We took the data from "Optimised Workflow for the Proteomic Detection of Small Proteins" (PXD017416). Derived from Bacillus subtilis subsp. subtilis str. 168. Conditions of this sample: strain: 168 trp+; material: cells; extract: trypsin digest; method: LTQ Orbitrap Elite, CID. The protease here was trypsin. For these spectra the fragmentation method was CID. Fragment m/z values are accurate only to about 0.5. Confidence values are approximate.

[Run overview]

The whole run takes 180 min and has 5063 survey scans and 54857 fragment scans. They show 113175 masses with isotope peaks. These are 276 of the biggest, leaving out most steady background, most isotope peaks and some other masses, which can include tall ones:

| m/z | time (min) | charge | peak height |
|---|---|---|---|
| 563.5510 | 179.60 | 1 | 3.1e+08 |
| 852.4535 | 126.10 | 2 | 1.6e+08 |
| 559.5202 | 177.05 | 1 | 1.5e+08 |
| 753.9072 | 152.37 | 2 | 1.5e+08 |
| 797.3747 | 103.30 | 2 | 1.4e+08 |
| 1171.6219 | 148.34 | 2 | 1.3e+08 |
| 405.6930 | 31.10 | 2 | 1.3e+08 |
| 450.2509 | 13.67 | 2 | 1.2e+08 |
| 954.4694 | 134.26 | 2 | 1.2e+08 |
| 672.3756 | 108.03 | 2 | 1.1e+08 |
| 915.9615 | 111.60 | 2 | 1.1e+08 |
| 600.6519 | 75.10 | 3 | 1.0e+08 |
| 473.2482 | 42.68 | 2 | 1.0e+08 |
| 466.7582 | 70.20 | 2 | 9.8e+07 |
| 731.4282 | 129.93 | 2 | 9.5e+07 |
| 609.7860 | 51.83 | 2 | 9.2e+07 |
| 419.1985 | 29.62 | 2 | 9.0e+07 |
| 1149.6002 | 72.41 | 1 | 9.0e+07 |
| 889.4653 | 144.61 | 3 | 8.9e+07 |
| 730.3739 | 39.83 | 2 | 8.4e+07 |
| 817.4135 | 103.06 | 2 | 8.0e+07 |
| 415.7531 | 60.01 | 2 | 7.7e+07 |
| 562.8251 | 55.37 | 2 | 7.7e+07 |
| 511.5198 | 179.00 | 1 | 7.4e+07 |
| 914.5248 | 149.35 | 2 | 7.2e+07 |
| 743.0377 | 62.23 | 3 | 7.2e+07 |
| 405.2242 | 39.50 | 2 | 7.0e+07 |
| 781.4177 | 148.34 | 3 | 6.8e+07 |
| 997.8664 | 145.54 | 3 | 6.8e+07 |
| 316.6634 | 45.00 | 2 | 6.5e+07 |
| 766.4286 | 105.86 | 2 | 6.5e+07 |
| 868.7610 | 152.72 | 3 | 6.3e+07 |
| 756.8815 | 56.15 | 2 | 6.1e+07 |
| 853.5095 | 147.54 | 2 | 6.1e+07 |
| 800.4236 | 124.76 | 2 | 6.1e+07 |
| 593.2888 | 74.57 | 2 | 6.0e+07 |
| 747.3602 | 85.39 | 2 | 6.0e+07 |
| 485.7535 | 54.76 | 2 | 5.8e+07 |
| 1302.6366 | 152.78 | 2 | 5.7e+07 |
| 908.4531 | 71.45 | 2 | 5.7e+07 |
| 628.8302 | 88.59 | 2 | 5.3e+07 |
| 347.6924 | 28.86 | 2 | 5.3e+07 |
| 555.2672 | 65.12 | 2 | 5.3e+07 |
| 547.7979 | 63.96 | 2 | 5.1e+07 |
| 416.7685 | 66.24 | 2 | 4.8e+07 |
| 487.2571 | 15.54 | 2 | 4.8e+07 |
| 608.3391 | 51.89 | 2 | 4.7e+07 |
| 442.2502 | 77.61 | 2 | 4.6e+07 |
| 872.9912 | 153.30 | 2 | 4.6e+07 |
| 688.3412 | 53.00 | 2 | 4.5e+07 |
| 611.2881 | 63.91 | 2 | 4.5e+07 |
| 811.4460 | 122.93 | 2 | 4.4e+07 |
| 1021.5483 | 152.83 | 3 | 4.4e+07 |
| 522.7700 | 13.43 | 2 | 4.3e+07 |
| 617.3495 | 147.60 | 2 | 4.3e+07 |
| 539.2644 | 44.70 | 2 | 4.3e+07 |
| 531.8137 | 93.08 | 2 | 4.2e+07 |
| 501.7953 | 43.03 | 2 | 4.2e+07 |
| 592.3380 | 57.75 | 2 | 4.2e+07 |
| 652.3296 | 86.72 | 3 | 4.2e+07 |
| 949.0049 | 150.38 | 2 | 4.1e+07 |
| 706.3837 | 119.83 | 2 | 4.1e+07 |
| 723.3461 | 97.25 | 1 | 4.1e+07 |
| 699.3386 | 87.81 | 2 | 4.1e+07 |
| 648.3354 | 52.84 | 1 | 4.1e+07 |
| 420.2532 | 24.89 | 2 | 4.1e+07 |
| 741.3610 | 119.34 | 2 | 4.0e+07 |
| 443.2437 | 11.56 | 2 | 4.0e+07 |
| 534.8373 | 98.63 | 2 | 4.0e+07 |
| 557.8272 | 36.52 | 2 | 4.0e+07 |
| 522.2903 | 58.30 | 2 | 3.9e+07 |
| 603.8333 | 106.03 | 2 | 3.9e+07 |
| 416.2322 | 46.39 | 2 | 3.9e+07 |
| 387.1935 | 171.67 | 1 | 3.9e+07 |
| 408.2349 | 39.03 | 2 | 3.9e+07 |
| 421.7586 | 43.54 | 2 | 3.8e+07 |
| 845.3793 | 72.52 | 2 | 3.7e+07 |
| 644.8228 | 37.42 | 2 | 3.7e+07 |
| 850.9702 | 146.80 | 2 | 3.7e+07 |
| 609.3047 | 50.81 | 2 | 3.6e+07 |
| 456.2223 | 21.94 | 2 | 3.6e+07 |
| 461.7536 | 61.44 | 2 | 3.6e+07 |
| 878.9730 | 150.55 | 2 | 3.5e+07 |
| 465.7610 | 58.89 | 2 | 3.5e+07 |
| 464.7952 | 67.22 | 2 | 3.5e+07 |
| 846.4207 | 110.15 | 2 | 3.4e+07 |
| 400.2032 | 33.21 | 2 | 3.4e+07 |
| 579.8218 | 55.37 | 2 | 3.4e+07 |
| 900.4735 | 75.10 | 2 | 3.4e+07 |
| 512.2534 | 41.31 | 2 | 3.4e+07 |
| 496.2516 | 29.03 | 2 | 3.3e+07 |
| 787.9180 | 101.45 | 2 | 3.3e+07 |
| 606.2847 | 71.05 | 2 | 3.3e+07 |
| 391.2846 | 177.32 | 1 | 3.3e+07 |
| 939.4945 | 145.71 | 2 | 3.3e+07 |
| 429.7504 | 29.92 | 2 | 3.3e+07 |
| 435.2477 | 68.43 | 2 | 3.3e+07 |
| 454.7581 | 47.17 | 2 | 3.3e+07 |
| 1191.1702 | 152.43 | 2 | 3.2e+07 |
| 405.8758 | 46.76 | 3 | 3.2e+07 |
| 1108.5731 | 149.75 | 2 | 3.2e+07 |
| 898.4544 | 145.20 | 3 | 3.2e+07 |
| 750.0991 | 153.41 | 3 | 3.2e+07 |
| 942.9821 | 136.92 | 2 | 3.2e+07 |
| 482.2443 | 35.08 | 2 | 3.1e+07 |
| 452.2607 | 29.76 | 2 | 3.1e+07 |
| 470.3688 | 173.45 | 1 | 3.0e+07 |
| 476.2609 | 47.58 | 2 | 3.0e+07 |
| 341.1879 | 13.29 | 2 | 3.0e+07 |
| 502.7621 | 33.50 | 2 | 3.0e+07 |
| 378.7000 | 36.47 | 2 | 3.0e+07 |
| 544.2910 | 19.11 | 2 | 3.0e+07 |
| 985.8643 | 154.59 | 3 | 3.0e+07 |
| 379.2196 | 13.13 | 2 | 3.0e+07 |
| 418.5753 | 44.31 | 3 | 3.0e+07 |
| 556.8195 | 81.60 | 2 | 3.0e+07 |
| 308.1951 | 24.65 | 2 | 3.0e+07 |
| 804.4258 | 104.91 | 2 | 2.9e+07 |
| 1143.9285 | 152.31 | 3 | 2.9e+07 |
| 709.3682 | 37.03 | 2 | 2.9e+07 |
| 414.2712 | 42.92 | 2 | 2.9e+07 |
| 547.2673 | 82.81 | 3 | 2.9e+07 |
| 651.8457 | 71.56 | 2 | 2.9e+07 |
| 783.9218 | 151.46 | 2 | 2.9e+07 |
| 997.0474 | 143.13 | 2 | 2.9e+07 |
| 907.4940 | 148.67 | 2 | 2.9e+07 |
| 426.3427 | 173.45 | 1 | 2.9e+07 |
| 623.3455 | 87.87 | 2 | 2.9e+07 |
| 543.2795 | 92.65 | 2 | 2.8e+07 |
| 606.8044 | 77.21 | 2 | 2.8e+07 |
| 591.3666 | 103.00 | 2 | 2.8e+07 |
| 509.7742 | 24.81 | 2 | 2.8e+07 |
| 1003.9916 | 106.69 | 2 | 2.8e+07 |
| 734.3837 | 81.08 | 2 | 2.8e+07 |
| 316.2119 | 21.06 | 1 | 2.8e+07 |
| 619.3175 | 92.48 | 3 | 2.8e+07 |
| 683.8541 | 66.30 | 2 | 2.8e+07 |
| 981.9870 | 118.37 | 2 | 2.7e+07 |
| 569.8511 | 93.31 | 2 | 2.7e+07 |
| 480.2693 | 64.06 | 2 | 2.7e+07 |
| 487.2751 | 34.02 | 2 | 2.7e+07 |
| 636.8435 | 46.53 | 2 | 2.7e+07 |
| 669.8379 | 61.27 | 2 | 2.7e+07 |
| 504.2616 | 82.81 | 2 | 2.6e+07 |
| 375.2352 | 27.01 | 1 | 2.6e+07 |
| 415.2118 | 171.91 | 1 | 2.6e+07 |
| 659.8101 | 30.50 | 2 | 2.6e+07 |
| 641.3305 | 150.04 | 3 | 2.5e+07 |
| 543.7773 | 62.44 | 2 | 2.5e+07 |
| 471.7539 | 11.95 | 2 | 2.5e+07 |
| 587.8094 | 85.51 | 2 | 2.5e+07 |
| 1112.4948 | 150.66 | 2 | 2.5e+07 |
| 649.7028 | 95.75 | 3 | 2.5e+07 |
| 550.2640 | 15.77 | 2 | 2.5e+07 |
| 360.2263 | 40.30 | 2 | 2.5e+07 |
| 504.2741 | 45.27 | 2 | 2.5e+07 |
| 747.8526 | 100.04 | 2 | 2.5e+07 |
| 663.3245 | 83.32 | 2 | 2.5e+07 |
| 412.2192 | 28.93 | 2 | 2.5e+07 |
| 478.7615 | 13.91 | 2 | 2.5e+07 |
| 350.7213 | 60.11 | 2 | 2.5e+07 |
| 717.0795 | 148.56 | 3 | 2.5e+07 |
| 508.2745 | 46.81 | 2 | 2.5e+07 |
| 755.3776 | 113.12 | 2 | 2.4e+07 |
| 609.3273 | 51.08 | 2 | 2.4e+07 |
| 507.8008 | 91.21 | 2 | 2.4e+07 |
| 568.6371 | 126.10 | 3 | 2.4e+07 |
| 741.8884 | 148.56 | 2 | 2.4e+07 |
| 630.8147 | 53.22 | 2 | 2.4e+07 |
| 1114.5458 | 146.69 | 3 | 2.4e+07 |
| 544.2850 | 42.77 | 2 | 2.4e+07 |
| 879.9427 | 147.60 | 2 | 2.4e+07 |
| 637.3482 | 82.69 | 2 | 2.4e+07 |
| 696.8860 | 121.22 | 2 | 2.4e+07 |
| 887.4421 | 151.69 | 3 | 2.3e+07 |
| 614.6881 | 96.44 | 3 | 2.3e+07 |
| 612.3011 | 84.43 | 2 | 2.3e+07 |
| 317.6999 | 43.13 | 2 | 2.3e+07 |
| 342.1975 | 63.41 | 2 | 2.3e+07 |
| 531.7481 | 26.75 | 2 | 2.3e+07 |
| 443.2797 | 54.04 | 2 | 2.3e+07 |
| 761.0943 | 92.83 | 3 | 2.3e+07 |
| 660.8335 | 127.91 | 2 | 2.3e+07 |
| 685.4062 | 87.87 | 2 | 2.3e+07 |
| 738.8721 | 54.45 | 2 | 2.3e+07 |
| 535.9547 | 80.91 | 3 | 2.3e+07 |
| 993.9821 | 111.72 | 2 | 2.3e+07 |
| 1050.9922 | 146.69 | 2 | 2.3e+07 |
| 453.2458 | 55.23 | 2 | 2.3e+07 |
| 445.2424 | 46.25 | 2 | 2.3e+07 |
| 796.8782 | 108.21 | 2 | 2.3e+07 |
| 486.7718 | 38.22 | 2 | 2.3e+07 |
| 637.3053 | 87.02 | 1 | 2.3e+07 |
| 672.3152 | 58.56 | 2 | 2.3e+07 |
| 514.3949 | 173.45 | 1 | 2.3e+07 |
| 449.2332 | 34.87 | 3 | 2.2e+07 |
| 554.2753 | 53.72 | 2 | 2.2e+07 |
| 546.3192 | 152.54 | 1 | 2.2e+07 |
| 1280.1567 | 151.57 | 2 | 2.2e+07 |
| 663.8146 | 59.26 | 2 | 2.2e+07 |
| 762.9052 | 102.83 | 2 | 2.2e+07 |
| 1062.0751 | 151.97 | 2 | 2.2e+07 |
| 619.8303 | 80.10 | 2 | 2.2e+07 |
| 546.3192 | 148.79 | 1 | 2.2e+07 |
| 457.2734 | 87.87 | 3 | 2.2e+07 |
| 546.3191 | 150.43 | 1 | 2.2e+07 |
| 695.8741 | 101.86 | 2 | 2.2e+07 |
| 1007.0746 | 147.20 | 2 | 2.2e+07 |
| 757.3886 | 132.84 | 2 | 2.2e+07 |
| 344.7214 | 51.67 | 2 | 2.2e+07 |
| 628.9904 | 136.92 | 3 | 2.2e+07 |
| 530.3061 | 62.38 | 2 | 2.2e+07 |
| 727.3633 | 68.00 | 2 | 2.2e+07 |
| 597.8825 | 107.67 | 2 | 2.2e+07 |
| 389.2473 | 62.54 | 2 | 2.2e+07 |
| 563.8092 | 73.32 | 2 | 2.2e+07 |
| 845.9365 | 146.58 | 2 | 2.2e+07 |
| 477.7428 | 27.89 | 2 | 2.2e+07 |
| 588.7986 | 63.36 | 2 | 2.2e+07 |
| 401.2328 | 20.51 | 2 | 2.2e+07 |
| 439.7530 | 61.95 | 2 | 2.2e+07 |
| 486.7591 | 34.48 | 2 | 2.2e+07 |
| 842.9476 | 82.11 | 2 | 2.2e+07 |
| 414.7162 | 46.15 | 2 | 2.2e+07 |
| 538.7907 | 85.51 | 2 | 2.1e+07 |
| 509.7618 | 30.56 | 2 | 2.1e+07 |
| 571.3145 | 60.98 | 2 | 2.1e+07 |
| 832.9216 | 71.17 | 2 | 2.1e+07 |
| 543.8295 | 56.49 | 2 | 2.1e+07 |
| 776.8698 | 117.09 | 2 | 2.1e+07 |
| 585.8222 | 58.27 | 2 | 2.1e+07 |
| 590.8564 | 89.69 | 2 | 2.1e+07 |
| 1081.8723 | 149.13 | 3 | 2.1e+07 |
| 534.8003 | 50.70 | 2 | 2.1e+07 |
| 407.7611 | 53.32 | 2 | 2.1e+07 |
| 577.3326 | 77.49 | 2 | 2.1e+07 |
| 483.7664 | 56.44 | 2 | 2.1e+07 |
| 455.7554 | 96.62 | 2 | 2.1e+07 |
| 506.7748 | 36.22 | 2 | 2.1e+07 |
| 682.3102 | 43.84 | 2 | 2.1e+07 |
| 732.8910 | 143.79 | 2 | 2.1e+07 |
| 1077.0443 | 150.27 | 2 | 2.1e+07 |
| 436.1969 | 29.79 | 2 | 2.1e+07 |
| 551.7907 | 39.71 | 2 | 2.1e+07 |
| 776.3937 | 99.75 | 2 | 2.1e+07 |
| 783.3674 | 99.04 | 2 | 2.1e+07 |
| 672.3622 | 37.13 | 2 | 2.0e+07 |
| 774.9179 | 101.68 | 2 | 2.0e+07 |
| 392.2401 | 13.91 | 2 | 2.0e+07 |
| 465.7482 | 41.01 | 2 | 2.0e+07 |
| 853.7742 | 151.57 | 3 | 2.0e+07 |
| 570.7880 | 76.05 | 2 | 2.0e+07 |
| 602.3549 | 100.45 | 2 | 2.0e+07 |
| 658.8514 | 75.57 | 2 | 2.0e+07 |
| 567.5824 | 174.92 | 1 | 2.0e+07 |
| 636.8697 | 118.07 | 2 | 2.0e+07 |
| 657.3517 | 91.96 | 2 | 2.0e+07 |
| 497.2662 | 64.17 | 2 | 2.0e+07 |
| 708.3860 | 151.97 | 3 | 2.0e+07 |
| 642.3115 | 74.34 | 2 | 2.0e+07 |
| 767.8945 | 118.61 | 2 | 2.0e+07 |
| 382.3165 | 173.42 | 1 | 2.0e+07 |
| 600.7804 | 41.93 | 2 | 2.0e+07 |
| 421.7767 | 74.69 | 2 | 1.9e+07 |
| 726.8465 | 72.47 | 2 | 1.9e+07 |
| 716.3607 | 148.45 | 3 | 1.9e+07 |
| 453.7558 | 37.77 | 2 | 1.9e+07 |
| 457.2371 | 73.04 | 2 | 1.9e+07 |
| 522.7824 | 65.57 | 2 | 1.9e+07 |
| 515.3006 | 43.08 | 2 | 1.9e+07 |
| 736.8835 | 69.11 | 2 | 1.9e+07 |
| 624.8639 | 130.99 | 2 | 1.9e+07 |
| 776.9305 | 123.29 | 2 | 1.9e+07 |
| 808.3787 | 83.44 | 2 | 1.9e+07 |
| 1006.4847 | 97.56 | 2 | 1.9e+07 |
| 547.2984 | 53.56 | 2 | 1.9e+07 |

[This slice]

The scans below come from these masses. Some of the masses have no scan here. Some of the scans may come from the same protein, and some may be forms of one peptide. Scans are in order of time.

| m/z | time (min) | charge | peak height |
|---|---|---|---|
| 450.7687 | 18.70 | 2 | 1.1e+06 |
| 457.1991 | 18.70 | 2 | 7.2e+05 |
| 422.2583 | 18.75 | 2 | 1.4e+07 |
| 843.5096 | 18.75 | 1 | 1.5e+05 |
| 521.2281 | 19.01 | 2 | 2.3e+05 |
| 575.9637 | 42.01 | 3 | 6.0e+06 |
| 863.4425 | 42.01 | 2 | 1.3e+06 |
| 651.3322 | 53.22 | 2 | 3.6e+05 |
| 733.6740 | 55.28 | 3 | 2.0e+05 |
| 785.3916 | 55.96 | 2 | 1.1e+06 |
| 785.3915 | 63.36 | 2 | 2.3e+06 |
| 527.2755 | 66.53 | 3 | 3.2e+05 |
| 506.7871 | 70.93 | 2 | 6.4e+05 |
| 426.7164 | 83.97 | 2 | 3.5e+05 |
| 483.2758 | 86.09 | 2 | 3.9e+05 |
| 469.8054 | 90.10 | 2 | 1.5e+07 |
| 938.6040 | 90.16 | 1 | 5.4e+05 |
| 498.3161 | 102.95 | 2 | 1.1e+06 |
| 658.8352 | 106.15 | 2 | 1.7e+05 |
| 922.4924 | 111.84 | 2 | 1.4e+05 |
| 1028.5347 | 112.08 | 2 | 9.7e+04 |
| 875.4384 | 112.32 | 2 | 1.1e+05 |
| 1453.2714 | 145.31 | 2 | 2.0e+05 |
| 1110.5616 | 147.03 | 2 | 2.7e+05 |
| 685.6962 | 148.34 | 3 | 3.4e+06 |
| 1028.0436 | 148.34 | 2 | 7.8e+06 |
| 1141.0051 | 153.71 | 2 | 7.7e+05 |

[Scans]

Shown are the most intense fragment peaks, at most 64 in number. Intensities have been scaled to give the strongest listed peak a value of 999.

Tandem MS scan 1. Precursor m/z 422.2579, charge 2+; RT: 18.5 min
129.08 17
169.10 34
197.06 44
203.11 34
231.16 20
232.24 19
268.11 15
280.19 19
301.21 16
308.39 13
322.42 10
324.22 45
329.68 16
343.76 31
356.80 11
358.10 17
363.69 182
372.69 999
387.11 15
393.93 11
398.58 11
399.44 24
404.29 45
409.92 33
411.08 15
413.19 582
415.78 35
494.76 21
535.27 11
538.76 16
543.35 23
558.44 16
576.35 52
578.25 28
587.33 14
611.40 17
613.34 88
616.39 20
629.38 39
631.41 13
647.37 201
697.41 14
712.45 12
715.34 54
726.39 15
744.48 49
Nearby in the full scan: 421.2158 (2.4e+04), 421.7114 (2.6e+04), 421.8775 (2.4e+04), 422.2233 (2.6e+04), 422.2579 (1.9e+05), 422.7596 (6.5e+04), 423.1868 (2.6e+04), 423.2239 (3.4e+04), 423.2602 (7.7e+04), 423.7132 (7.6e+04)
Fragment matches: 169.10 = a2+, 197.06 = b2+, 324.22 = y6++, 363.69 = y7-H2O++, 372.69 = y7++, 413.19 = parent-H2O++, 543.35 = b5+, 576.35 = y5+, 629.38 = y6-H2O+, 647.37 = y6+, 744.48 = y7+
Leading candidate: VPAFKPGK
Confidence in the match: 98%
Protein: DNA-binding protein HU 1 (hbs, P08821)

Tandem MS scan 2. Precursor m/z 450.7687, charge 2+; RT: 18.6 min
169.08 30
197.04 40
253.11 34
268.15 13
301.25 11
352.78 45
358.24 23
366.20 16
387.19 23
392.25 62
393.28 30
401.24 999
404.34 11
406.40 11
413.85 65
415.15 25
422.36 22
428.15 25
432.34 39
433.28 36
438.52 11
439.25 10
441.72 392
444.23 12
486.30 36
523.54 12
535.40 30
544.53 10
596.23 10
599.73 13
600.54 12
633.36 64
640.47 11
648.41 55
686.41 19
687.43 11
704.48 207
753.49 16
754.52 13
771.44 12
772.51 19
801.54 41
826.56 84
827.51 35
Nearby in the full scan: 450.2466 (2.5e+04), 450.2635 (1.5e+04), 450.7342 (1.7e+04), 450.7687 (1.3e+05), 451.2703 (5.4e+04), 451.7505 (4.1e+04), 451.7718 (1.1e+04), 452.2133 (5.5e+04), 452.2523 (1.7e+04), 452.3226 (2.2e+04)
Relative to scan 1, the neutral mass is about 57.02 Da heavier. Shared peaks include scan 1's b2+. Shifted by that mass, divided by the ion's charge: that scan's y5+ to 633.36, y6+ to 704.48, y6++ to 352.78, y7+ to 801.54, y7++ to 401.24.
Fragment matches: 169.08 = a2+, 197.04 = b2+, 352.78 = y6++, 387.19 = a4+, 401.24 = y7++, 415.15 = b4+, 441.72 = parent-H2O++, 486.30 = y4+, 633.36 = y5+, 704.48 = y6+, 801.54 = y7+
Leading candidate: VPAFK[Carbamidomethyl]PGK
Confidence in the match: 75%
Protein: DNA-binding protein HU 1 (hbs, P08821), if the peptide is right

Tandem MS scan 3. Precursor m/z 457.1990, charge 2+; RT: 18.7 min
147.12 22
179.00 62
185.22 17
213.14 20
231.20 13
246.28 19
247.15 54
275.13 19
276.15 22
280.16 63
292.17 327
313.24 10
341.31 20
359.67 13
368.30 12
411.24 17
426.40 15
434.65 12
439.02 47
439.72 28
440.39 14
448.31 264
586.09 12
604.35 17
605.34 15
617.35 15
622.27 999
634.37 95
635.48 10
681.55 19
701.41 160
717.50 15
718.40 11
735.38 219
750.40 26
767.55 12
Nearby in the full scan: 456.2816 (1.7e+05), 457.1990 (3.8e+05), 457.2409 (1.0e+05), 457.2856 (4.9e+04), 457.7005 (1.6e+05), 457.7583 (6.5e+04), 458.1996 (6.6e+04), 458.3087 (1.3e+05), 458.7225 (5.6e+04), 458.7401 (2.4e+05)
Fragment matches: 179.00 = y1+, 280.16 = y2+, 292.17 = b2+, 448.31 = parent-H2O++, 622.27 = y5+, 634.37 = b5+, 635.48 = b5+ M+1, 735.38 = b6+, 750.40 = y6+
Leading candidate: YKPNMTC[Carbamidomethyl]
Confidence in the match: 99%
Protein: Transition state regulatory protein AbrB (abrB, P08874)

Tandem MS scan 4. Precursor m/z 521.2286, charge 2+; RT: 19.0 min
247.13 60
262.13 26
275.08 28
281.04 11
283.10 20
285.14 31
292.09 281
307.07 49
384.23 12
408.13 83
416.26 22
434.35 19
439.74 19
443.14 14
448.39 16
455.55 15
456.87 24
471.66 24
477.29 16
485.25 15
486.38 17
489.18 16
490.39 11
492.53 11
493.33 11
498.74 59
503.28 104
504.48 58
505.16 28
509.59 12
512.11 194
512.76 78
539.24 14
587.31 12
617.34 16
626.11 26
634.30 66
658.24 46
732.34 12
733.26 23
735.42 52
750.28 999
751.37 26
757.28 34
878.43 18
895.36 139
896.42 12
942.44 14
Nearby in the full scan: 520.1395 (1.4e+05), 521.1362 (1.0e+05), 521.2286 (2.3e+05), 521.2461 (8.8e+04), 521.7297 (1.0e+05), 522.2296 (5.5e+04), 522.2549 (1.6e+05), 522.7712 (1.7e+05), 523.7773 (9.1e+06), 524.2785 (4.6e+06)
Relative to scan 3, this peptide measures about 128.06 Da heavier. Recurring here: scan 3's b2+, b5+ and b6+. Shifted by that mass: that scan's y1+ to 307.07 (y2+ here), y2+ to 408.13 (y3+ here), y5+ to 750.28 (y6+ here).
Fragment matches: 275.08 = b2-NH3+, 292.09 = b2+, 307.07 = y2+, 408.13 = y3+, 503.28 = b4+, 512.11 = parent-H2O++, 634.30 = b5+, 733.26 = y6-NH3+, 735.42 = b6+, 750.28 = y6+, 751.37 = y6+ M+1, 895.36 = b7+, 896.42 = b7+ M+1
Leading candidate: YKPNMTC[Carbamidomethyl]Q
Confidence in the match: 99%
Protein: Transition state regulatory protein AbrB (abrB, P08874)

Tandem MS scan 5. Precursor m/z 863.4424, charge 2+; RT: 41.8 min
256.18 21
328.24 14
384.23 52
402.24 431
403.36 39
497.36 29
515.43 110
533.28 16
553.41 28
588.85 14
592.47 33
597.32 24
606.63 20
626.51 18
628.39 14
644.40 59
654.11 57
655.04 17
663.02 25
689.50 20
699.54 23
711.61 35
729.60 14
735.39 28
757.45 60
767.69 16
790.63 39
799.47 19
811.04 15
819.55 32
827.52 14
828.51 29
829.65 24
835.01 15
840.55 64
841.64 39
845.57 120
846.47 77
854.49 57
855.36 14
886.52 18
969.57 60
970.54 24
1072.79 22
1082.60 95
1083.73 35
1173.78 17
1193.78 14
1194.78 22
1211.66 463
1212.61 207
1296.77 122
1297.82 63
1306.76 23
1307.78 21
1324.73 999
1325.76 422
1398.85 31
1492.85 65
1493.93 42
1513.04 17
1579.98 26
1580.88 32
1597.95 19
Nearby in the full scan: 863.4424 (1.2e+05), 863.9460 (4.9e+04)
Fragment matches: 328.24 = b3+, 384.23 = y4-H2O+, 402.24 = y4+, 403.36 = y4+ M+1, 497.36 = y5-H2O+, 515.43 = y5+, 553.41 = b5+, 644.40 = y6+, 757.45 = y7+, 840.55 = b8+, 841.64 = b8+ M+1, 854.49 = parent-H2O++, 969.57 = b9+, 970.54 = b9+ M+1, 1082.60 = b10+, 1083.73 = b10+ M+1, 1211.66 = b11+, 1212.61 = b11+ M+1, 1296.77 = a12+, 1306.76 = b12-H2O+, 1324.73 = b12+, 1325.76 = b12+ M+1, 1398.85 = y13+, 1492.85 = b14+, 1493.93 = b14+ M+1, 1579.98 = b15+, 1580.88 = b15+ M+1
Leading candidate: GRNPQTGEEIEIPASK
Confidence in the match: 99%
Protein: DNA-binding protein HU 1 (hbs, P08821)

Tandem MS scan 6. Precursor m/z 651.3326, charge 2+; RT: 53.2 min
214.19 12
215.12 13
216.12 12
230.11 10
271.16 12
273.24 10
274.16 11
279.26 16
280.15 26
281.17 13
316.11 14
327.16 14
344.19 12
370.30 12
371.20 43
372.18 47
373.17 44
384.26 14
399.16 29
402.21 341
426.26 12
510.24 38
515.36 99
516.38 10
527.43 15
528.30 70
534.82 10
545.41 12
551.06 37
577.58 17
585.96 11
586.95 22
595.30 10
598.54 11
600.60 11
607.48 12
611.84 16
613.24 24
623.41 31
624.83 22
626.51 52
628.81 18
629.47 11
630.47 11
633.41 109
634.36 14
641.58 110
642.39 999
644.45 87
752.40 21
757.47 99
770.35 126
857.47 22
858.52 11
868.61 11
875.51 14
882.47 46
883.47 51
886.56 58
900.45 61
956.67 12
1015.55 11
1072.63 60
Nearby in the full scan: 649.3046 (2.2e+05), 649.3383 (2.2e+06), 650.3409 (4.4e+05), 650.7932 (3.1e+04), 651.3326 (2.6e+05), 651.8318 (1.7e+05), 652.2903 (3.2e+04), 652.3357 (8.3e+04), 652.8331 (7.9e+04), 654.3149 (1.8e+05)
Relative to scan 5, the neutral mass is about 424.22 Da lighter. Recurring here: that scan's y4+, y5+, y6+ and y7+. Shifted by that mass: scan 5's b12+ to 900.45 (b8+ here).
Fragment matches: 399.16 = b4-NH3+, 402.21 = y4+, 515.36 = y5+, 516.38 = y5+ M+1, 528.30 = b5-NH3+, 626.51 = y6-H2O+, 642.39 = parent-H2O++, 644.45 = y6+, 757.47 = y7+, 770.35 = b7-NH3+, 882.47 = b8-H2O+, 883.47 = b8-NH3+, 886.56 = y8+, 900.45 = b8+, 1072.63 = y10+
Leading candidate: QTGEEIEIPASK
Confidence in the match: 99%
Protein: DNA-binding protein HU 1 (hbs, P08821)

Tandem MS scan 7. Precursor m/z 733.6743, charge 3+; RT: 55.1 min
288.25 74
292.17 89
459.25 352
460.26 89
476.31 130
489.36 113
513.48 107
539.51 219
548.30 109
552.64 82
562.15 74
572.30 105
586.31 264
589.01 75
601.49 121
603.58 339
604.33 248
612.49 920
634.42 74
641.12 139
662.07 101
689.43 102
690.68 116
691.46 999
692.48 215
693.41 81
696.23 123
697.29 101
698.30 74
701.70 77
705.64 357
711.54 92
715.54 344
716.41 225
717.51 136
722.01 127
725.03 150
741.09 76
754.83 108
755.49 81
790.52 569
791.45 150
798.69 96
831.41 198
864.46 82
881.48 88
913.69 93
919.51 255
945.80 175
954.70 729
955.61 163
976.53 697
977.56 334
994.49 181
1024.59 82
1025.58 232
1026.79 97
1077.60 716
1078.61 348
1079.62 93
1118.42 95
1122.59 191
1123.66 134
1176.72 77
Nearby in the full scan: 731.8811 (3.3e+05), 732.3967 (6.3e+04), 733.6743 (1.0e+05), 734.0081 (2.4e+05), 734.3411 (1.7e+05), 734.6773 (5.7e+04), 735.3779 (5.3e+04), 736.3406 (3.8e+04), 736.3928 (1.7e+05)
Fragment matches: 292.17 = b2+, 489.36 = y4+, 539.51 = y10++, 562.15 = b9++, 586.31 = y5-H2O+, 589.01 = y11++, 603.58 = b10-H2O++, 604.33 = y5+, 612.49 = b10++, 634.42 = b5+, 641.12 = b11++, 691.46 = y6+, 692.48 = y6+ M+1, 705.64 = b12++, 754.83 = b13++, 790.52 = y7+, 791.45 = y7+ M+1, 798.69 = b14++, 913.69 = b16++, 919.51 = y8+, 954.70 = y17++, 976.53 = y9+, 977.56 = y9+ M+1, 1077.60 = y10+, 1078.61 = y10+ M+1, 1122.59 = b9+, 1123.66 = b9+ M+1, 1176.72 = y11+
Leading candidate: YKPNMTC[Carbamidomethyl]QVTGEVSDDNLK
Confidence in the match: 99%
Protein: Transition state regulatory protein AbrB (abrB, P08874)

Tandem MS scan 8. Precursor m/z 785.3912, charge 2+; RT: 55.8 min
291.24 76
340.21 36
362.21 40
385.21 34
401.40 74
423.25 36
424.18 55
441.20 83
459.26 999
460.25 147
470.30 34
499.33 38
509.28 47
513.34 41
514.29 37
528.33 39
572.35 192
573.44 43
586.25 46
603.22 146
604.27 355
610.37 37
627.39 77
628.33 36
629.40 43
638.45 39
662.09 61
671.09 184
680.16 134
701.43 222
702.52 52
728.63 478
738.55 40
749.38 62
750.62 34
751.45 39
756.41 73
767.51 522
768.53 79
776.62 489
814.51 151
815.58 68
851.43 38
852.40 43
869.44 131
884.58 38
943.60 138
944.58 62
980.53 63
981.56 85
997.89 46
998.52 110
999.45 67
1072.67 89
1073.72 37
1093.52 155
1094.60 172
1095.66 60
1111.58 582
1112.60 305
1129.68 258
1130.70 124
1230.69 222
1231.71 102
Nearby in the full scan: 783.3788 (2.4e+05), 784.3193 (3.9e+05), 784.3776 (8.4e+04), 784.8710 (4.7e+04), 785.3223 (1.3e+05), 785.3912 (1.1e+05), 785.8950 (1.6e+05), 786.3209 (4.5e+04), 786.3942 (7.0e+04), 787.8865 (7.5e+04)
Fragment matches: nothing assigned
Leading candidate: unassigned

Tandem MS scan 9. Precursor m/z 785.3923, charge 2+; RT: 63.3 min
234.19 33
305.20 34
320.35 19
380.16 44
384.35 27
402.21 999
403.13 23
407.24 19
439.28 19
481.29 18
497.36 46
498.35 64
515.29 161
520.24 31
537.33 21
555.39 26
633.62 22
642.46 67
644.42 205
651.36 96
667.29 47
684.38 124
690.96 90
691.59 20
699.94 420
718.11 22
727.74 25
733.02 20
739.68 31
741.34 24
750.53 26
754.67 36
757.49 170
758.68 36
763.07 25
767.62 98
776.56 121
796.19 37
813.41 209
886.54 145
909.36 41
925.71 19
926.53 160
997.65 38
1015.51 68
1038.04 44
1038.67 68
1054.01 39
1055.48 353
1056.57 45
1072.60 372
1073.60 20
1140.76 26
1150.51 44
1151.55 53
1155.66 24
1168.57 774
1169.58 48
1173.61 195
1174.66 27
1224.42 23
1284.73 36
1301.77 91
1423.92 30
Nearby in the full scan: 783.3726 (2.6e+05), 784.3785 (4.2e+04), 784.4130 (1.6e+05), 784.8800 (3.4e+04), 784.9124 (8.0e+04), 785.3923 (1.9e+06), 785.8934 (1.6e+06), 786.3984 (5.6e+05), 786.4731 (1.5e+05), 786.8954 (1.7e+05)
Relative to scan 5, this peptide measures about 156.10 Da lighter. Shared peaks include scan 5's y4+, y5+, y6+ and y7+. Shifted by that mass: scan 5's b8+ to 684.38 (b6+ here), b9+ to 813.41 (b7+ here), b10+ to 926.53 (b8+ here), b11+ to 1055.48 (b9+ here), b12+ to 1168.57 (b10+ here).
Fragment matches: 234.19 = y2+, 305.20 = y3+, 380.16 = b3-NH3+, 384.35 = y4-H2O+, 402.21 = y4+, 403.13 = y4+ M+1, 481.29 = b4-NH3+, 497.36 = y5-H2O+, 515.29 = y5+, 537.33 = b5-H2O+, 555.39 = b5+, 644.42 = y6+, 651.36 = y12++, 667.29 = b6-NH3+, 684.38 = b6+, 690.96 = y13-H2O++, 699.94 = y13++, 757.49 = y7+, 758.68 = y7+ M+1, 776.56 = parent-H2O++, 813.41 = b7+, 886.54 = y8+, 909.36 = b8-NH3+, 926.53 = b8+, 997.65 = y9-H2O+, 1015.51 = y9+, 1055.48 = b9+, 1056.57 = b9+ M+1, 1072.60 = y10+, 1073.60 = y10+ M+1, 1150.51 = b10-H2O+, 1151.55 = b10-NH3+, 1155.66 = y11-H2O+, 1168.57 = b10+, 1169.58 = b10+ M+1, 1173.61 = y11+, 1174.66 = y11+ M+1, 1284.73 = y12-NH3+, 1301.77 = y12+
Leading candidate: [Carbamidomethyl]-NPQTGEEIEIPASK
Confidence in the match: 85%
Protein: DNA-binding protein HU 1 (hbs, P08821)

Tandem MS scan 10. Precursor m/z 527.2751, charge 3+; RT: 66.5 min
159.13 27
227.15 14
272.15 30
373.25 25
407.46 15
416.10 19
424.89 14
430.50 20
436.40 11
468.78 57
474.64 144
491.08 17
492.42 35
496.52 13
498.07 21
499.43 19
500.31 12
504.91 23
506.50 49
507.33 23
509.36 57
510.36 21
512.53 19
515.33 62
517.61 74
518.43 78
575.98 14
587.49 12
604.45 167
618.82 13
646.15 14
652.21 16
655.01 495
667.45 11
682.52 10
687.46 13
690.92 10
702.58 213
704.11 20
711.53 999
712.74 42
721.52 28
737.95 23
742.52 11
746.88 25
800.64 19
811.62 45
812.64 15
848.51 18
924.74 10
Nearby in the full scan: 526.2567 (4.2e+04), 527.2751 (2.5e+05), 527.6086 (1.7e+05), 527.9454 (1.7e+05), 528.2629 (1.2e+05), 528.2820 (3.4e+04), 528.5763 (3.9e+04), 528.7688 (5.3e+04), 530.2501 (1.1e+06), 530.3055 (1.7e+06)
Fragment matches: 159.13 = b2+, 272.15 = b3+, 373.25 = b4+, 474.64 = y13+++, 506.50 = y4+, 604.45 = y11++, 655.01 = y12++, 702.58 = y13-H2O++, 711.53 = y13++, 721.52 = y7+, 737.95 = y14-H2O++, 746.88 = y14++
Leading candidate: SALTGHYEGSAVFLK
Confidence in the match: 99%
Protein: L-lactate permease (lutP, P71067)

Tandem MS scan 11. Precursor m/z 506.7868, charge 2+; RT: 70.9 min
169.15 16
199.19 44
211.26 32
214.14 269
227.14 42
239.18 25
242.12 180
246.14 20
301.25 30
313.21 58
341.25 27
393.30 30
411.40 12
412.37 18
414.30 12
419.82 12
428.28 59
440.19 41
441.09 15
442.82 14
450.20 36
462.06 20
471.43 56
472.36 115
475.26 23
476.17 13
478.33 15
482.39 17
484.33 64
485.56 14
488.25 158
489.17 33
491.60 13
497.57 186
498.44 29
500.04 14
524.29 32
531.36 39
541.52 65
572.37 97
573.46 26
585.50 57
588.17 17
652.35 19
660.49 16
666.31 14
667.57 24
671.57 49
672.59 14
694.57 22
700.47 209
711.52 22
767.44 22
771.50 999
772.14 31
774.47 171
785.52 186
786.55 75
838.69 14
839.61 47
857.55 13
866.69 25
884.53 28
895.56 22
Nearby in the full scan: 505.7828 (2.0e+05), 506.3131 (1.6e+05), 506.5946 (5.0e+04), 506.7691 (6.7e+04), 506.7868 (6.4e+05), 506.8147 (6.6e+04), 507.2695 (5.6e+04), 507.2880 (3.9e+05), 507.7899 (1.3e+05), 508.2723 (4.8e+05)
Fragment matches: 214.14 = a2+, 242.12 = b2+, 313.21 = b3+, 428.28 = b4+, 472.36 = y4+, 497.57 = parent-H2O++, 585.50 = y5+, 700.47 = y6+, 767.44 = b7+, 771.50 = y7+, 884.53 = y8+
Leading candidate: [Carbamidomethyl]-ALADLPEVK
Confidence in the match: 75%
Protein: Fe-S protein maturation auxiliary factor YitW (yitW, P70949), if the peptide is right

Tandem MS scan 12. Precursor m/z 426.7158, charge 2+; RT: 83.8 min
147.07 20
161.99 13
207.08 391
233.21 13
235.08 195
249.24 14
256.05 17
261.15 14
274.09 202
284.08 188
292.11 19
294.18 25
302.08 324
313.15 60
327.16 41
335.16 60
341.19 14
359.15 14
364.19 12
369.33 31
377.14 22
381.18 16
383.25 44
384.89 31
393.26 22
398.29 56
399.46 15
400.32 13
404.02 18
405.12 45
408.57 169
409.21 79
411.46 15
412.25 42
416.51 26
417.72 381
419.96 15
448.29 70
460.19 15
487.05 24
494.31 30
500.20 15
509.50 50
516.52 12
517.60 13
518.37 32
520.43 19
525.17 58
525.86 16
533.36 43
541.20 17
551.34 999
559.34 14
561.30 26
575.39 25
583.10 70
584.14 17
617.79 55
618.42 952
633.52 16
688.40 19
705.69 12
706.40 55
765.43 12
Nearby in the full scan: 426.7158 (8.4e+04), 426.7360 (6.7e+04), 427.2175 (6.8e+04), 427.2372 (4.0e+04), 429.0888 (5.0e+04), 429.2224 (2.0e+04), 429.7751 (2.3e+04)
Fragment matches: 147.07 = y1+, 274.09 = a2+, 284.08 = b2-H2O+, 294.18 = y2+, 302.08 = b2+, 369.33 = y6++, 393.26 = y3+, 417.72 = parent-H2O++, 494.31 = y4+, 533.36 = y5-H2O+, 551.34 = y5+, 706.40 = b6+
Leading candidate: DWGTVFK
Confidence in the match: 95%
Protein: L-lactate permease (lutP, P71067)

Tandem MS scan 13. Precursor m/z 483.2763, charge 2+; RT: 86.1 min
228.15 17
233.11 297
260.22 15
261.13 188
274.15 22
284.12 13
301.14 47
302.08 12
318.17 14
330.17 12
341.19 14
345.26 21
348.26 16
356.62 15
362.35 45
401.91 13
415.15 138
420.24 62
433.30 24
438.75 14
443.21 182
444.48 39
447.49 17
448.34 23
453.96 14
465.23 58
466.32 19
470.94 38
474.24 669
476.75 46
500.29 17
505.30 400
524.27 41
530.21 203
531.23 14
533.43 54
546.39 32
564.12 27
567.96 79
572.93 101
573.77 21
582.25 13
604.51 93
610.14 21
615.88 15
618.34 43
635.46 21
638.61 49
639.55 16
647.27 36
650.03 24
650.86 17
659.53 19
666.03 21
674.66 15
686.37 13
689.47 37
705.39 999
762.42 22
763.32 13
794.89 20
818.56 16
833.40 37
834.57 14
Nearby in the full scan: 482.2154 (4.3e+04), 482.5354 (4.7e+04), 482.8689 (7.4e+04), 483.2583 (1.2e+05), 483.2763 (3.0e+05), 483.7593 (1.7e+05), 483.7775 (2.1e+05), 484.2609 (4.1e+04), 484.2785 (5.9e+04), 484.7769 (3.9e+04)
Fragment matches: 233.11 = a2+, 261.13 = b2+, 362.35 = b3+, 415.15 = b4-H2O+, 420.24 = y3+, 433.30 = b4+, 474.24 = parent-H2O++, 533.43 = y4+, 546.39 = b5+, 604.51 = y5+, 705.39 = y6+
Leading candidate: FITAISWK
Confidence in the match: 99%
Protein: L-lactate permease (lutP, P71067)

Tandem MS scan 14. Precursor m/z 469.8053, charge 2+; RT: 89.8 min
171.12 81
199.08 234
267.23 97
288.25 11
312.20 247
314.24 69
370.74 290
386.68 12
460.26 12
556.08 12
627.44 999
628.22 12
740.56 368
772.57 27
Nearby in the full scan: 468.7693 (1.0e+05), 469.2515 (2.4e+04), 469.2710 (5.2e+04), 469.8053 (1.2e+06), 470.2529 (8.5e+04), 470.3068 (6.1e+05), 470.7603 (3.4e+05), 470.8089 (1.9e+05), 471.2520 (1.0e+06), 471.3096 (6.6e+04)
Fragment matches: 171.12 = a2+, 199.08 = b2+, 288.25 = y2+, 312.20 = b3+, 314.24 = y5++, 370.74 = y6++, 627.44 = y5+, 740.56 = y6+
Leading candidate: VVIPIELR
Confidence in the match: 90%
Protein: Transition state regulatory protein AbrB (abrB, P08874)

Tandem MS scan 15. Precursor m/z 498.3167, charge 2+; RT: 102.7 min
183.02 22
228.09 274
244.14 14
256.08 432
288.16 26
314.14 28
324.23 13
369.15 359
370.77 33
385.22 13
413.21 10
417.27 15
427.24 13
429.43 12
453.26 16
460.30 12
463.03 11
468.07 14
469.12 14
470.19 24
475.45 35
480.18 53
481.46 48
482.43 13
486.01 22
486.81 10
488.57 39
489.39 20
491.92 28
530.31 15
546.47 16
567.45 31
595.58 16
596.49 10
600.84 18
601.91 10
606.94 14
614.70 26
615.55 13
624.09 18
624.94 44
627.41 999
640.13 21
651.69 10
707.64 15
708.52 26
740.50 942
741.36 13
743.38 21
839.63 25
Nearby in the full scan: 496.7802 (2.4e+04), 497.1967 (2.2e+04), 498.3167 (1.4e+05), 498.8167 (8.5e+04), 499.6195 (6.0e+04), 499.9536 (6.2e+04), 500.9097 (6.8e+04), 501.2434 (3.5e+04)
Relative to scan 14, this peptide measures about 57.02 Da heavier. Shared peaks include scan 14's y2+, y5+, y5++, y6+ and y6++. Shifted by that mass: that scan's b2+ to 256.08, b3+ to 369.15.
Fragment matches: 228.09 = a2+, 256.08 = b2+, 288.16 = y2+, 314.14 = y5++, 369.15 = b3+, 370.77 = y6++, 627.41 = y5+, 708.52 = b6+, 740.50 = y6+, 741.36 = y6+ M+1, 839.63 = y7+
Leading candidate: [Carbamidomethyl]-VVIPIELR
Confidence in the match: 85%
Protein: Transition state regulatory protein AbrB (abrB, P08874)

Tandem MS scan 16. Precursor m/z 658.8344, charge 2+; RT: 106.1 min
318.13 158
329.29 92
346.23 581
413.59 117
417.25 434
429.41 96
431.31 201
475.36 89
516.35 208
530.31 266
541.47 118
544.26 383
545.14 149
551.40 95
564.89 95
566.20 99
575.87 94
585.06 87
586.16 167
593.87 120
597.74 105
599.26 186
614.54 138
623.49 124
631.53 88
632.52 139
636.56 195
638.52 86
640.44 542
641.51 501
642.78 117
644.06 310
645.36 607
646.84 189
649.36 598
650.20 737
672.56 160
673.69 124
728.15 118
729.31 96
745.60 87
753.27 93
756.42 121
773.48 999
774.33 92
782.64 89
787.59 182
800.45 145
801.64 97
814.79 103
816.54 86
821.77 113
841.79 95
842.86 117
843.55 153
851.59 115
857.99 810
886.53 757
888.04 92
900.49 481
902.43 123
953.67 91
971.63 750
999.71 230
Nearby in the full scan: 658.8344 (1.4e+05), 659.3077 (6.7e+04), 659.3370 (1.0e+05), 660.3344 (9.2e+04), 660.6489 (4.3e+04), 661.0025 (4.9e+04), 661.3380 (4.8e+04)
Fragment matches: 318.13 = b3+, 346.23 = y3+, 417.25 = y4+, 431.31 = b4+, 516.35 = a5+, 530.31 = y5+, 544.26 = b5+, 545.14 = b5+ M+1, 564.89 = y10++, 645.36 = y6+, 650.20 = parent-H2O++, 756.42 = y7-NH3+, 773.48 = y7+, 774.33 = y7+ M+1, 886.53 = y8+, 900.49 = b8+, 971.63 = b9+, 999.71 = y9+
Leading candidate: GMEILQDLAGNR
Confidence in the match: 99%
Protein: Fructose permease IID component (levG, P26382)

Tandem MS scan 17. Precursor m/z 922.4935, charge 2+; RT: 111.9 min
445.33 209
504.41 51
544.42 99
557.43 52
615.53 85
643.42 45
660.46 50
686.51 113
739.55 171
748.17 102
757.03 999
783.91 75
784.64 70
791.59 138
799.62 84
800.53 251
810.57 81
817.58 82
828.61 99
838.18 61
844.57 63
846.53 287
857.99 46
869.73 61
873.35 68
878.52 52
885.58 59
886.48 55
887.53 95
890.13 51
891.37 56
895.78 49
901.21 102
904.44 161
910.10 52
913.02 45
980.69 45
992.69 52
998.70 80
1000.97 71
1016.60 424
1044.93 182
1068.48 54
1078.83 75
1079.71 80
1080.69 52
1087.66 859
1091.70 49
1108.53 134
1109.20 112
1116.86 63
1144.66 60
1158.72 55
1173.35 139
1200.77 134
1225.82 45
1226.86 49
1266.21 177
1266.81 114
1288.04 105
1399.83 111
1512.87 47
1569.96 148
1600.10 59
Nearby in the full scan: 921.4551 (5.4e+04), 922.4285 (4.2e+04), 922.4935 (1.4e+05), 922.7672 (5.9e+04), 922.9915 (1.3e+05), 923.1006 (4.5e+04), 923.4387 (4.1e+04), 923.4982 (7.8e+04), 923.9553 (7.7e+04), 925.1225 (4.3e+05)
Fragment matches: 445.33 = y5+, 544.42 = y6+, 557.43 = b5+, 615.53 = y7+, 686.51 = y8+, 739.55 = b7-H2O+, 748.17 = y16-H2O++, 757.03 = y16++, 791.59 = y17-H2O++, 800.53 = a8+ or y17++, 810.57 = b8-H2O+, 828.61 = b8+, 846.53 = y9+, 980.69 = b10-H2O+, 998.70 = b10+, 1016.60 = y11+, 1087.66 = y12+, 1158.72 = b11+, 1200.77 = y13+, 1399.83 = b14+, 1512.87 = y16+, 1569.96 = b16+
Leading candidate: MISPQSIAVAC[Carbamidomethyl]AAVGLAGK
Confidence in the match: 99%
Protein: L-lactate permease (lutP, P71067)

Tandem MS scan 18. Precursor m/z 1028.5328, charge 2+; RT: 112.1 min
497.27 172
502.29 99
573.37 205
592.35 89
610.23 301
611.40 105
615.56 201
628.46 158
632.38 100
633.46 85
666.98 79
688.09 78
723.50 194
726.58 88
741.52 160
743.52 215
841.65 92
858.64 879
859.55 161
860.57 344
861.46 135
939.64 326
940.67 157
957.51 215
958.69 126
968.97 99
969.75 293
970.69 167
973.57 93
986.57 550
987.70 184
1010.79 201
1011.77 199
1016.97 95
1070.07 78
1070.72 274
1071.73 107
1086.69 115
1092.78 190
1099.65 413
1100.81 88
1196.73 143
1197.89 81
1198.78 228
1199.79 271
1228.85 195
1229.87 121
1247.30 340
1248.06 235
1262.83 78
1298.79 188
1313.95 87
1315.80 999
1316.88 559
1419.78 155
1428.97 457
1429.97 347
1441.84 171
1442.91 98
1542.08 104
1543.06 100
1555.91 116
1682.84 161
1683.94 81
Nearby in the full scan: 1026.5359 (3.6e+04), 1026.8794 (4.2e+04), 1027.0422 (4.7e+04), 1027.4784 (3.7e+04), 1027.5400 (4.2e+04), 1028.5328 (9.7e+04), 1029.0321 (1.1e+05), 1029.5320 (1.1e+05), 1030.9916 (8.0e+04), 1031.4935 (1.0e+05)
Fragment matches: 497.27 = b5-H2O+, 615.56 = y5+, 628.46 = b6+, 723.50 = b7-H2O+, 726.58 = y6-NH3+, 741.52 = b7+, 743.52 = y6+, 841.65 = y7-NH3+, 858.64 = y7+, 859.55 = y7+ M+1, 939.64 = b9-H2O+, 940.67 = b9-H2O+ M+1, 957.51 = b9+, 958.69 = b9+ M+1, 969.75 = y8-NH3+, 970.69 = y8-NH3+ M+1, 986.57 = y8+, 987.70 = y8+ M+1, 1070.72 = b10+, 1071.73 = b10+ M+1, 1099.65 = y9+, 1100.81 = y9+ M+1, 1198.78 = b11+, 1228.85 = y10+, 1229.87 = y10+ M+1, 1298.79 = y11-NH3+, 1315.80 = y11+, 1316.88 = y11+ M+1, 1428.97 = y12+, 1429.97 = y12+ M+1, 1441.84 = b13+, 1442.91 = b13+ M+1, 1542.08 = y13+, 1543.06 = y13+ M+1, 1682.84 = b15+, 1683.94 = b15+ M+1
Leading candidate: EGAEQIISEIQN[Deamidated]QLQNLK
Confidence in the match: 95%
Protein: Transition state regulatory protein AbrB (abrB, P08874)

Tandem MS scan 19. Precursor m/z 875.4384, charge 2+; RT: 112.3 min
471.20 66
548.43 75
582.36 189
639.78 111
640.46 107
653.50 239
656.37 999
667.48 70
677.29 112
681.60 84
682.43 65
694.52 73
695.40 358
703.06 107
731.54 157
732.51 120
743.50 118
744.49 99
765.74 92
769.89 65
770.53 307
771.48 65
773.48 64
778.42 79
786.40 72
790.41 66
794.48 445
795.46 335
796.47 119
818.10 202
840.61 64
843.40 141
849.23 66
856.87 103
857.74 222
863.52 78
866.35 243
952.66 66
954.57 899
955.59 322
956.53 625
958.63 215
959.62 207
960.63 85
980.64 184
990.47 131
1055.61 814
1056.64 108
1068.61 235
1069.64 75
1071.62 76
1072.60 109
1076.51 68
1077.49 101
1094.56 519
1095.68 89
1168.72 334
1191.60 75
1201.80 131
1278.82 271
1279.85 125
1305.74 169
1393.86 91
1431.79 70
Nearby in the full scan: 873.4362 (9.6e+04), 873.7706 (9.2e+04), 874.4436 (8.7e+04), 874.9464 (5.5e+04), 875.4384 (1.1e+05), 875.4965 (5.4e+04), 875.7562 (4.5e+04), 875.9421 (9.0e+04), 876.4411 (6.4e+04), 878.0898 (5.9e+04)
Fragment matches: 582.36 = b5+, 653.50 = y10++, 656.37 = y5+, 667.48 = a6+, 677.29 = b6-H2O+, 695.40 = b6+, 703.06 = y11++, 770.53 = y6+, 771.48 = y6+ M+1, 794.48 = b7+, 818.10 = y13++, 866.35 = parent-H2O++, 956.53 = y7+, 980.64 = b8+, 1055.61 = y8+, 1056.64 = y8+ M+1, 1076.51 = b9-H2O+, 1077.49 = b9-NH3+, 1094.56 = b9+, 1095.68 = b9+ M+1, 1168.72 = y9+, 1191.60 = b10+, 1305.74 = y10+
Leading candidate: DTEVHIVWNPPWTR
Confidence in the match: 99%
Protein: Fe-S protein maturation auxiliary factor YitW (yitW, P70949)

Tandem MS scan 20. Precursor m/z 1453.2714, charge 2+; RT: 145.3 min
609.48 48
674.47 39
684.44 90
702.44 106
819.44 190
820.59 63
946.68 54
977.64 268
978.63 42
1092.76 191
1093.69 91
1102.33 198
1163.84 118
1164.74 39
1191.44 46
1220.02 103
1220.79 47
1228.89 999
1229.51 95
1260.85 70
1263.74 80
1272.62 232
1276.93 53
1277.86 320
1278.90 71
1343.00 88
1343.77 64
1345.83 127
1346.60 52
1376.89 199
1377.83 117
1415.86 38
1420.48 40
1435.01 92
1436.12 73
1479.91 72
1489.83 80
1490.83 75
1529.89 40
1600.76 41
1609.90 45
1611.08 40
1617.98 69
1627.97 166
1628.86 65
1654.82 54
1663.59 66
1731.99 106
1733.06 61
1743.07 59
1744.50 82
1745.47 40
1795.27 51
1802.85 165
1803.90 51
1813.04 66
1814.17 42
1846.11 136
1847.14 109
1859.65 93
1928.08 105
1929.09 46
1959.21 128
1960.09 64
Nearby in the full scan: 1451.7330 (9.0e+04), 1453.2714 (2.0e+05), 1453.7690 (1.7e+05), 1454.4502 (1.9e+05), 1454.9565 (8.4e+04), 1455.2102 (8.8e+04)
Fragment matches: 609.48 = y5+, 674.47 = a7+, 684.44 = b7-H2O+, 702.44 = b7+, 819.44 = y7+, 820.59 = y7+ M+1, 946.68 = b9+, 977.64 = y9+, 978.63 = y9+ M+1, 1092.76 = y10+, 1093.69 = y10+ M+1, 1102.33 = y20++, 1163.84 = y11+, 1164.74 = y11+ M+1, 1220.02 = y23-H2O++, 1228.89 = y23++, 1260.85 = y12-NH3+, 1272.62 = y24++, 1277.86 = y12+, 1278.90 = y12+ M+1, 1345.83 = y25++, 1376.89 = y13+, 1377.83 = y13+ M+1, 1415.86 = b13+, 1489.83 = y14+, 1490.83 = y14+ M+1, 1609.90 = b15-H2O+, 1617.98 = y15+, 1627.97 = b15+, 1628.86 = b15+ M+1, 1731.99 = y16+, 1733.06 = y16+ M+1, 1795.27 = b17-H2O+, 1813.04 = b17+, 1814.17 = b17+ M+1, 1846.11 = y17+, 1847.14 = y17+ M+1, 1928.08 = b18+, 1929.09 = b18+ M+1, 1959.21 = y18+, 1960.09 = y18+ M+1
Leading candidate: LTFSPGVPFLNNQIVNADGTPIEAVYK picked at isotope +1
Confidence in the match: 85%
Protein: L-lactate permease (lutP, P71067)

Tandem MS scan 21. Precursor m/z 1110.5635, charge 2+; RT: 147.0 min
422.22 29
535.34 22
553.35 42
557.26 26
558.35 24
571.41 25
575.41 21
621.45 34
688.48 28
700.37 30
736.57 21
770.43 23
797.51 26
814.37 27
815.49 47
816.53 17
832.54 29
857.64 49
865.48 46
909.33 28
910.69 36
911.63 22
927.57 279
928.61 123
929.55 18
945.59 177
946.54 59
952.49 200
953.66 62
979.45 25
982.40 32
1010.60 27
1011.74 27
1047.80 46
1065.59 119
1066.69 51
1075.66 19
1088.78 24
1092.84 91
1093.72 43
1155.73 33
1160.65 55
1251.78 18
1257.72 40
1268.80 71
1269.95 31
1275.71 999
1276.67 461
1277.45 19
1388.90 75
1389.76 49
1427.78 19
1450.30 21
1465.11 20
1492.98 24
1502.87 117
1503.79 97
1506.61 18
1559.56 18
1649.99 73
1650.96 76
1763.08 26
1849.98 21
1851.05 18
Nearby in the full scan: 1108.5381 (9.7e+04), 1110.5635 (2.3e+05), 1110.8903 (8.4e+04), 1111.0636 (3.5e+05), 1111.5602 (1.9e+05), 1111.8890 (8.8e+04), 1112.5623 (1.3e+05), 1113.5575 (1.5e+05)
Fragment matches: 553.35 = b5-H2O+, 571.41 = b5+, 621.45 = y7+, 700.37 = b6-H2O+, 736.57 = y8+, 814.37 = b7-H2O+, 815.49 = b7-NH3+, 816.53 = b7-NH3+ M+1, 832.54 = b7+, 865.48 = y9+, 927.57 = b8-H2O+, 945.59 = b8+, 946.54 = b8+ M+1, 952.49 = y10+, 953.66 = y10+ M+1, 1065.59 = y11+, 1066.69 = y11+ M+1, 1155.73 = b10+, 1160.65 = y12-H2O+, 1251.78 = b11-NH3+, 1257.72 = y13-H2O+, 1268.80 = b11+, 1269.95 = b11+ M+1, 1275.71 = y13+, 1276.67 = y13+ M+1, 1388.90 = y14+, 1389.76 = y14+ M+1, 1502.87 = y15+, 1503.79 = y15+ M+1, 1649.99 = y16+, 1650.96 = y16+ M+1, 1763.08 = y17+, 1849.98 = y18+, 1851.05 = y18+ M+1
Leading candidate: EQLSLFNIPIISEDTGGSSGR
Confidence in the match: 99%
Protein: Chemoreceptor glutamine deamidase CheD (cheD, P40404)

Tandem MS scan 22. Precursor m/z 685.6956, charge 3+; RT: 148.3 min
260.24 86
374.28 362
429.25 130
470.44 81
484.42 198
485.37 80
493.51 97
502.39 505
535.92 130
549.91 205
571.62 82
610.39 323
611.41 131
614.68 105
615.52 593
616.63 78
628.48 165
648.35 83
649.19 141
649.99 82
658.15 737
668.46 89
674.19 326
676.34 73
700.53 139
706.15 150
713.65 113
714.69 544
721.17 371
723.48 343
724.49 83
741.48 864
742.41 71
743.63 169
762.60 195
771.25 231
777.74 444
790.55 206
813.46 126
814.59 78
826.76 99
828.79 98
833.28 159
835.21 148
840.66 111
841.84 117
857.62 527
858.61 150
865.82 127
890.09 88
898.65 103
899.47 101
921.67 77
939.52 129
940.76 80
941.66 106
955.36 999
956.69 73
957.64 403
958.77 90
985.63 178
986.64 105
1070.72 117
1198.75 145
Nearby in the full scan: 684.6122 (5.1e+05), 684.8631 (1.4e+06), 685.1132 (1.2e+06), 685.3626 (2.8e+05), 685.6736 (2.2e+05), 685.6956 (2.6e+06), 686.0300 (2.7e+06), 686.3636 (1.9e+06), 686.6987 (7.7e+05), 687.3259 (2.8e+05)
Against scan 18, the neutral mass is about 0.99 Da lighter. The peaks in common include scan 18's b6+, b7+, b9+, b10+, b11+, y5+ and y6+.
Fragment matches: 260.24 = y2+, 374.28 = y3+, 470.44 = b9-H2O++, 484.42 = y4-H2O+, 493.51 = y8++, 502.39 = y4+, 535.92 = b10++, 549.91 = y9++, 610.39 = b6-H2O+, 614.68 = y10++, 615.52 = y5+, 616.63 = y5+ M+1, 628.48 = b6+, 658.15 = y11++, 714.69 = y12++, 721.17 = b13++, 723.48 = b7-H2O+, 741.48 = b7+, 742.41 = b7+ M+1, 743.63 = y6+, 771.25 = y13++, 777.74 = b14++, 835.21 = y14++, 841.84 = b15++, 857.62 = y7+, 858.61 = y7+ M+1, 898.65 = b16++, 939.52 = b9-H2O+, 955.36 = b17++, 957.64 = b9+, 958.77 = b9+ M+1, 985.63 = y8+, 986.64 = y8+ M+1, 1070.72 = b10+, 1198.75 = b11+
Leading candidate: EGAEQIISEIQNQLQNLK
Confidence in the match: 99%
Protein: Transition state regulatory protein AbrB (abrB, P08874)

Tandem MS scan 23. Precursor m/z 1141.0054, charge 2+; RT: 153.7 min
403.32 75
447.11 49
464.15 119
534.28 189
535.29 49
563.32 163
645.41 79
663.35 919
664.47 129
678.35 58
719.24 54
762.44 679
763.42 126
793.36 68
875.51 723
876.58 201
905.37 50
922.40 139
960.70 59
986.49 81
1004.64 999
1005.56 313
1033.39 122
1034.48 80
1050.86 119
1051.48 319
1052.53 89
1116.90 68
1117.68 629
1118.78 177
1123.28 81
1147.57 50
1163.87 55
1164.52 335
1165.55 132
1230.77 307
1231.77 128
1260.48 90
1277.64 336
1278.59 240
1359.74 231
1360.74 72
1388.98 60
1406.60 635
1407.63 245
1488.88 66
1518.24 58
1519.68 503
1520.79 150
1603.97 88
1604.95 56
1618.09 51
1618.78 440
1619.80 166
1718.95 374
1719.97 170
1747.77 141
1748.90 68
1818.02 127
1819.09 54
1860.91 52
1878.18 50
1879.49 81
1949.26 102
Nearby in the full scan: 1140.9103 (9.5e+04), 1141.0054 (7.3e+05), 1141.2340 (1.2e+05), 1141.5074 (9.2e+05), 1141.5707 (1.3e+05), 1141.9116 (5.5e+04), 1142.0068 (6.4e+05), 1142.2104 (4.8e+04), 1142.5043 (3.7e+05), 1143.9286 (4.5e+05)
Fragment matches: nothing assigned
Leading candidate: no peptide assigned

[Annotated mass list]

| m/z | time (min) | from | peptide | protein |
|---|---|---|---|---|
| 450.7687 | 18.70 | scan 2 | VPAFK[Carbamidomethyl]PGK (uncertain) | hbs, if the peptide is right |
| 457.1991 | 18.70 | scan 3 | YKPNMTC[Carbamidomethyl] | abrB |
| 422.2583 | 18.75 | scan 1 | VPAFKPGK | hbs |
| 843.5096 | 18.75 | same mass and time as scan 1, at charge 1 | VPAFKPGK | hbs |
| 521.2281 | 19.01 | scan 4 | YKPNMTC[Carbamidomethyl]Q | abrB |
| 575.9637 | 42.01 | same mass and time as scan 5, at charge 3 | GRNPQTGEEIEIPASK | hbs |
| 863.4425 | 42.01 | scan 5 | GRNPQTGEEIEIPASK | hbs |
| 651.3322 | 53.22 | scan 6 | QTGEEIEIPASK | hbs |
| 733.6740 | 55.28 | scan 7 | YKPNMTC[Carbamidomethyl]QVTGEVSDDNLK | abrB |
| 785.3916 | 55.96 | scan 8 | unknown | - |
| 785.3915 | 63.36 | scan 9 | [Carbamidomethyl]-NPQTGEEIEIPASK | hbs |
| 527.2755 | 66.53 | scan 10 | SALTGHYEGSAVFLK | lutP |
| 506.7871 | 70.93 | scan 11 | [Carbamidomethyl]-ALADLPEVK (uncertain) | yitW, if the peptide is right |
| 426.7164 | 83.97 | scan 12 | DWGTVFK | lutP |
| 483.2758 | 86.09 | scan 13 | FITAISWK | lutP |
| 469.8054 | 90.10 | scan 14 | VVIPIELR | abrB |
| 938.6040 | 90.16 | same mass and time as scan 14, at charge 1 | VVIPIELR | abrB |
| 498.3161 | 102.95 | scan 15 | [Carbamidomethyl]-VVIPIELR | abrB |
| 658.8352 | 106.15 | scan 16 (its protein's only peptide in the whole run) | GMEILQDLAGNR | levG (rests on one peptide) |
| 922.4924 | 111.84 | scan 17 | MISPQSIAVAC[Carbamidomethyl]AAVGLAGK | lutP |
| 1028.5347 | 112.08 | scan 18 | EGAEQIISEIQN[Deamidated]QLQNLK | abrB |
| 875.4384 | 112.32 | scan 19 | DTEVHIVWNPPWTR | yitW |
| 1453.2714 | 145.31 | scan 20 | LTFSPGVPFLNNQIVNADGTPIEAVYK picked at isotope +1 | lutP |
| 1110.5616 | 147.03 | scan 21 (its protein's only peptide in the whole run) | EQLSLFNIPIISEDTGGSSGR | cheD (rests on one peptide) |
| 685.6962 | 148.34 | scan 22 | EGAEQIISEIQNQLQNLK | abrB |
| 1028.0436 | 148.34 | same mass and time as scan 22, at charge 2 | EGAEQIISEIQNQLQNLK | abrB |
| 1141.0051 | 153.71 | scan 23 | unknown | - |

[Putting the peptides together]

- Scans 1, 5, 6 and 9: 4 peptides of DNA-binding protein HU 1 (hbs, P08821). These scans cover residues 60-83 of its 92 residues. Scan 2 may belong here too.
- Scans 3, 4, 7, 14, 15, 18 and 22: 5 peptides of Transition state regulatory protein AbrB (abrB, P08874). These scans cover residues 18-25, 50-68 and 79-96 of its 96 residues.
- Scans 10, 12, 13, 17 and 20: 5 peptides of L-lactate permease (lutP, P71067). These scans cover residues 328-342, 351-377, 397-411 and 510-528 of its 563 residues.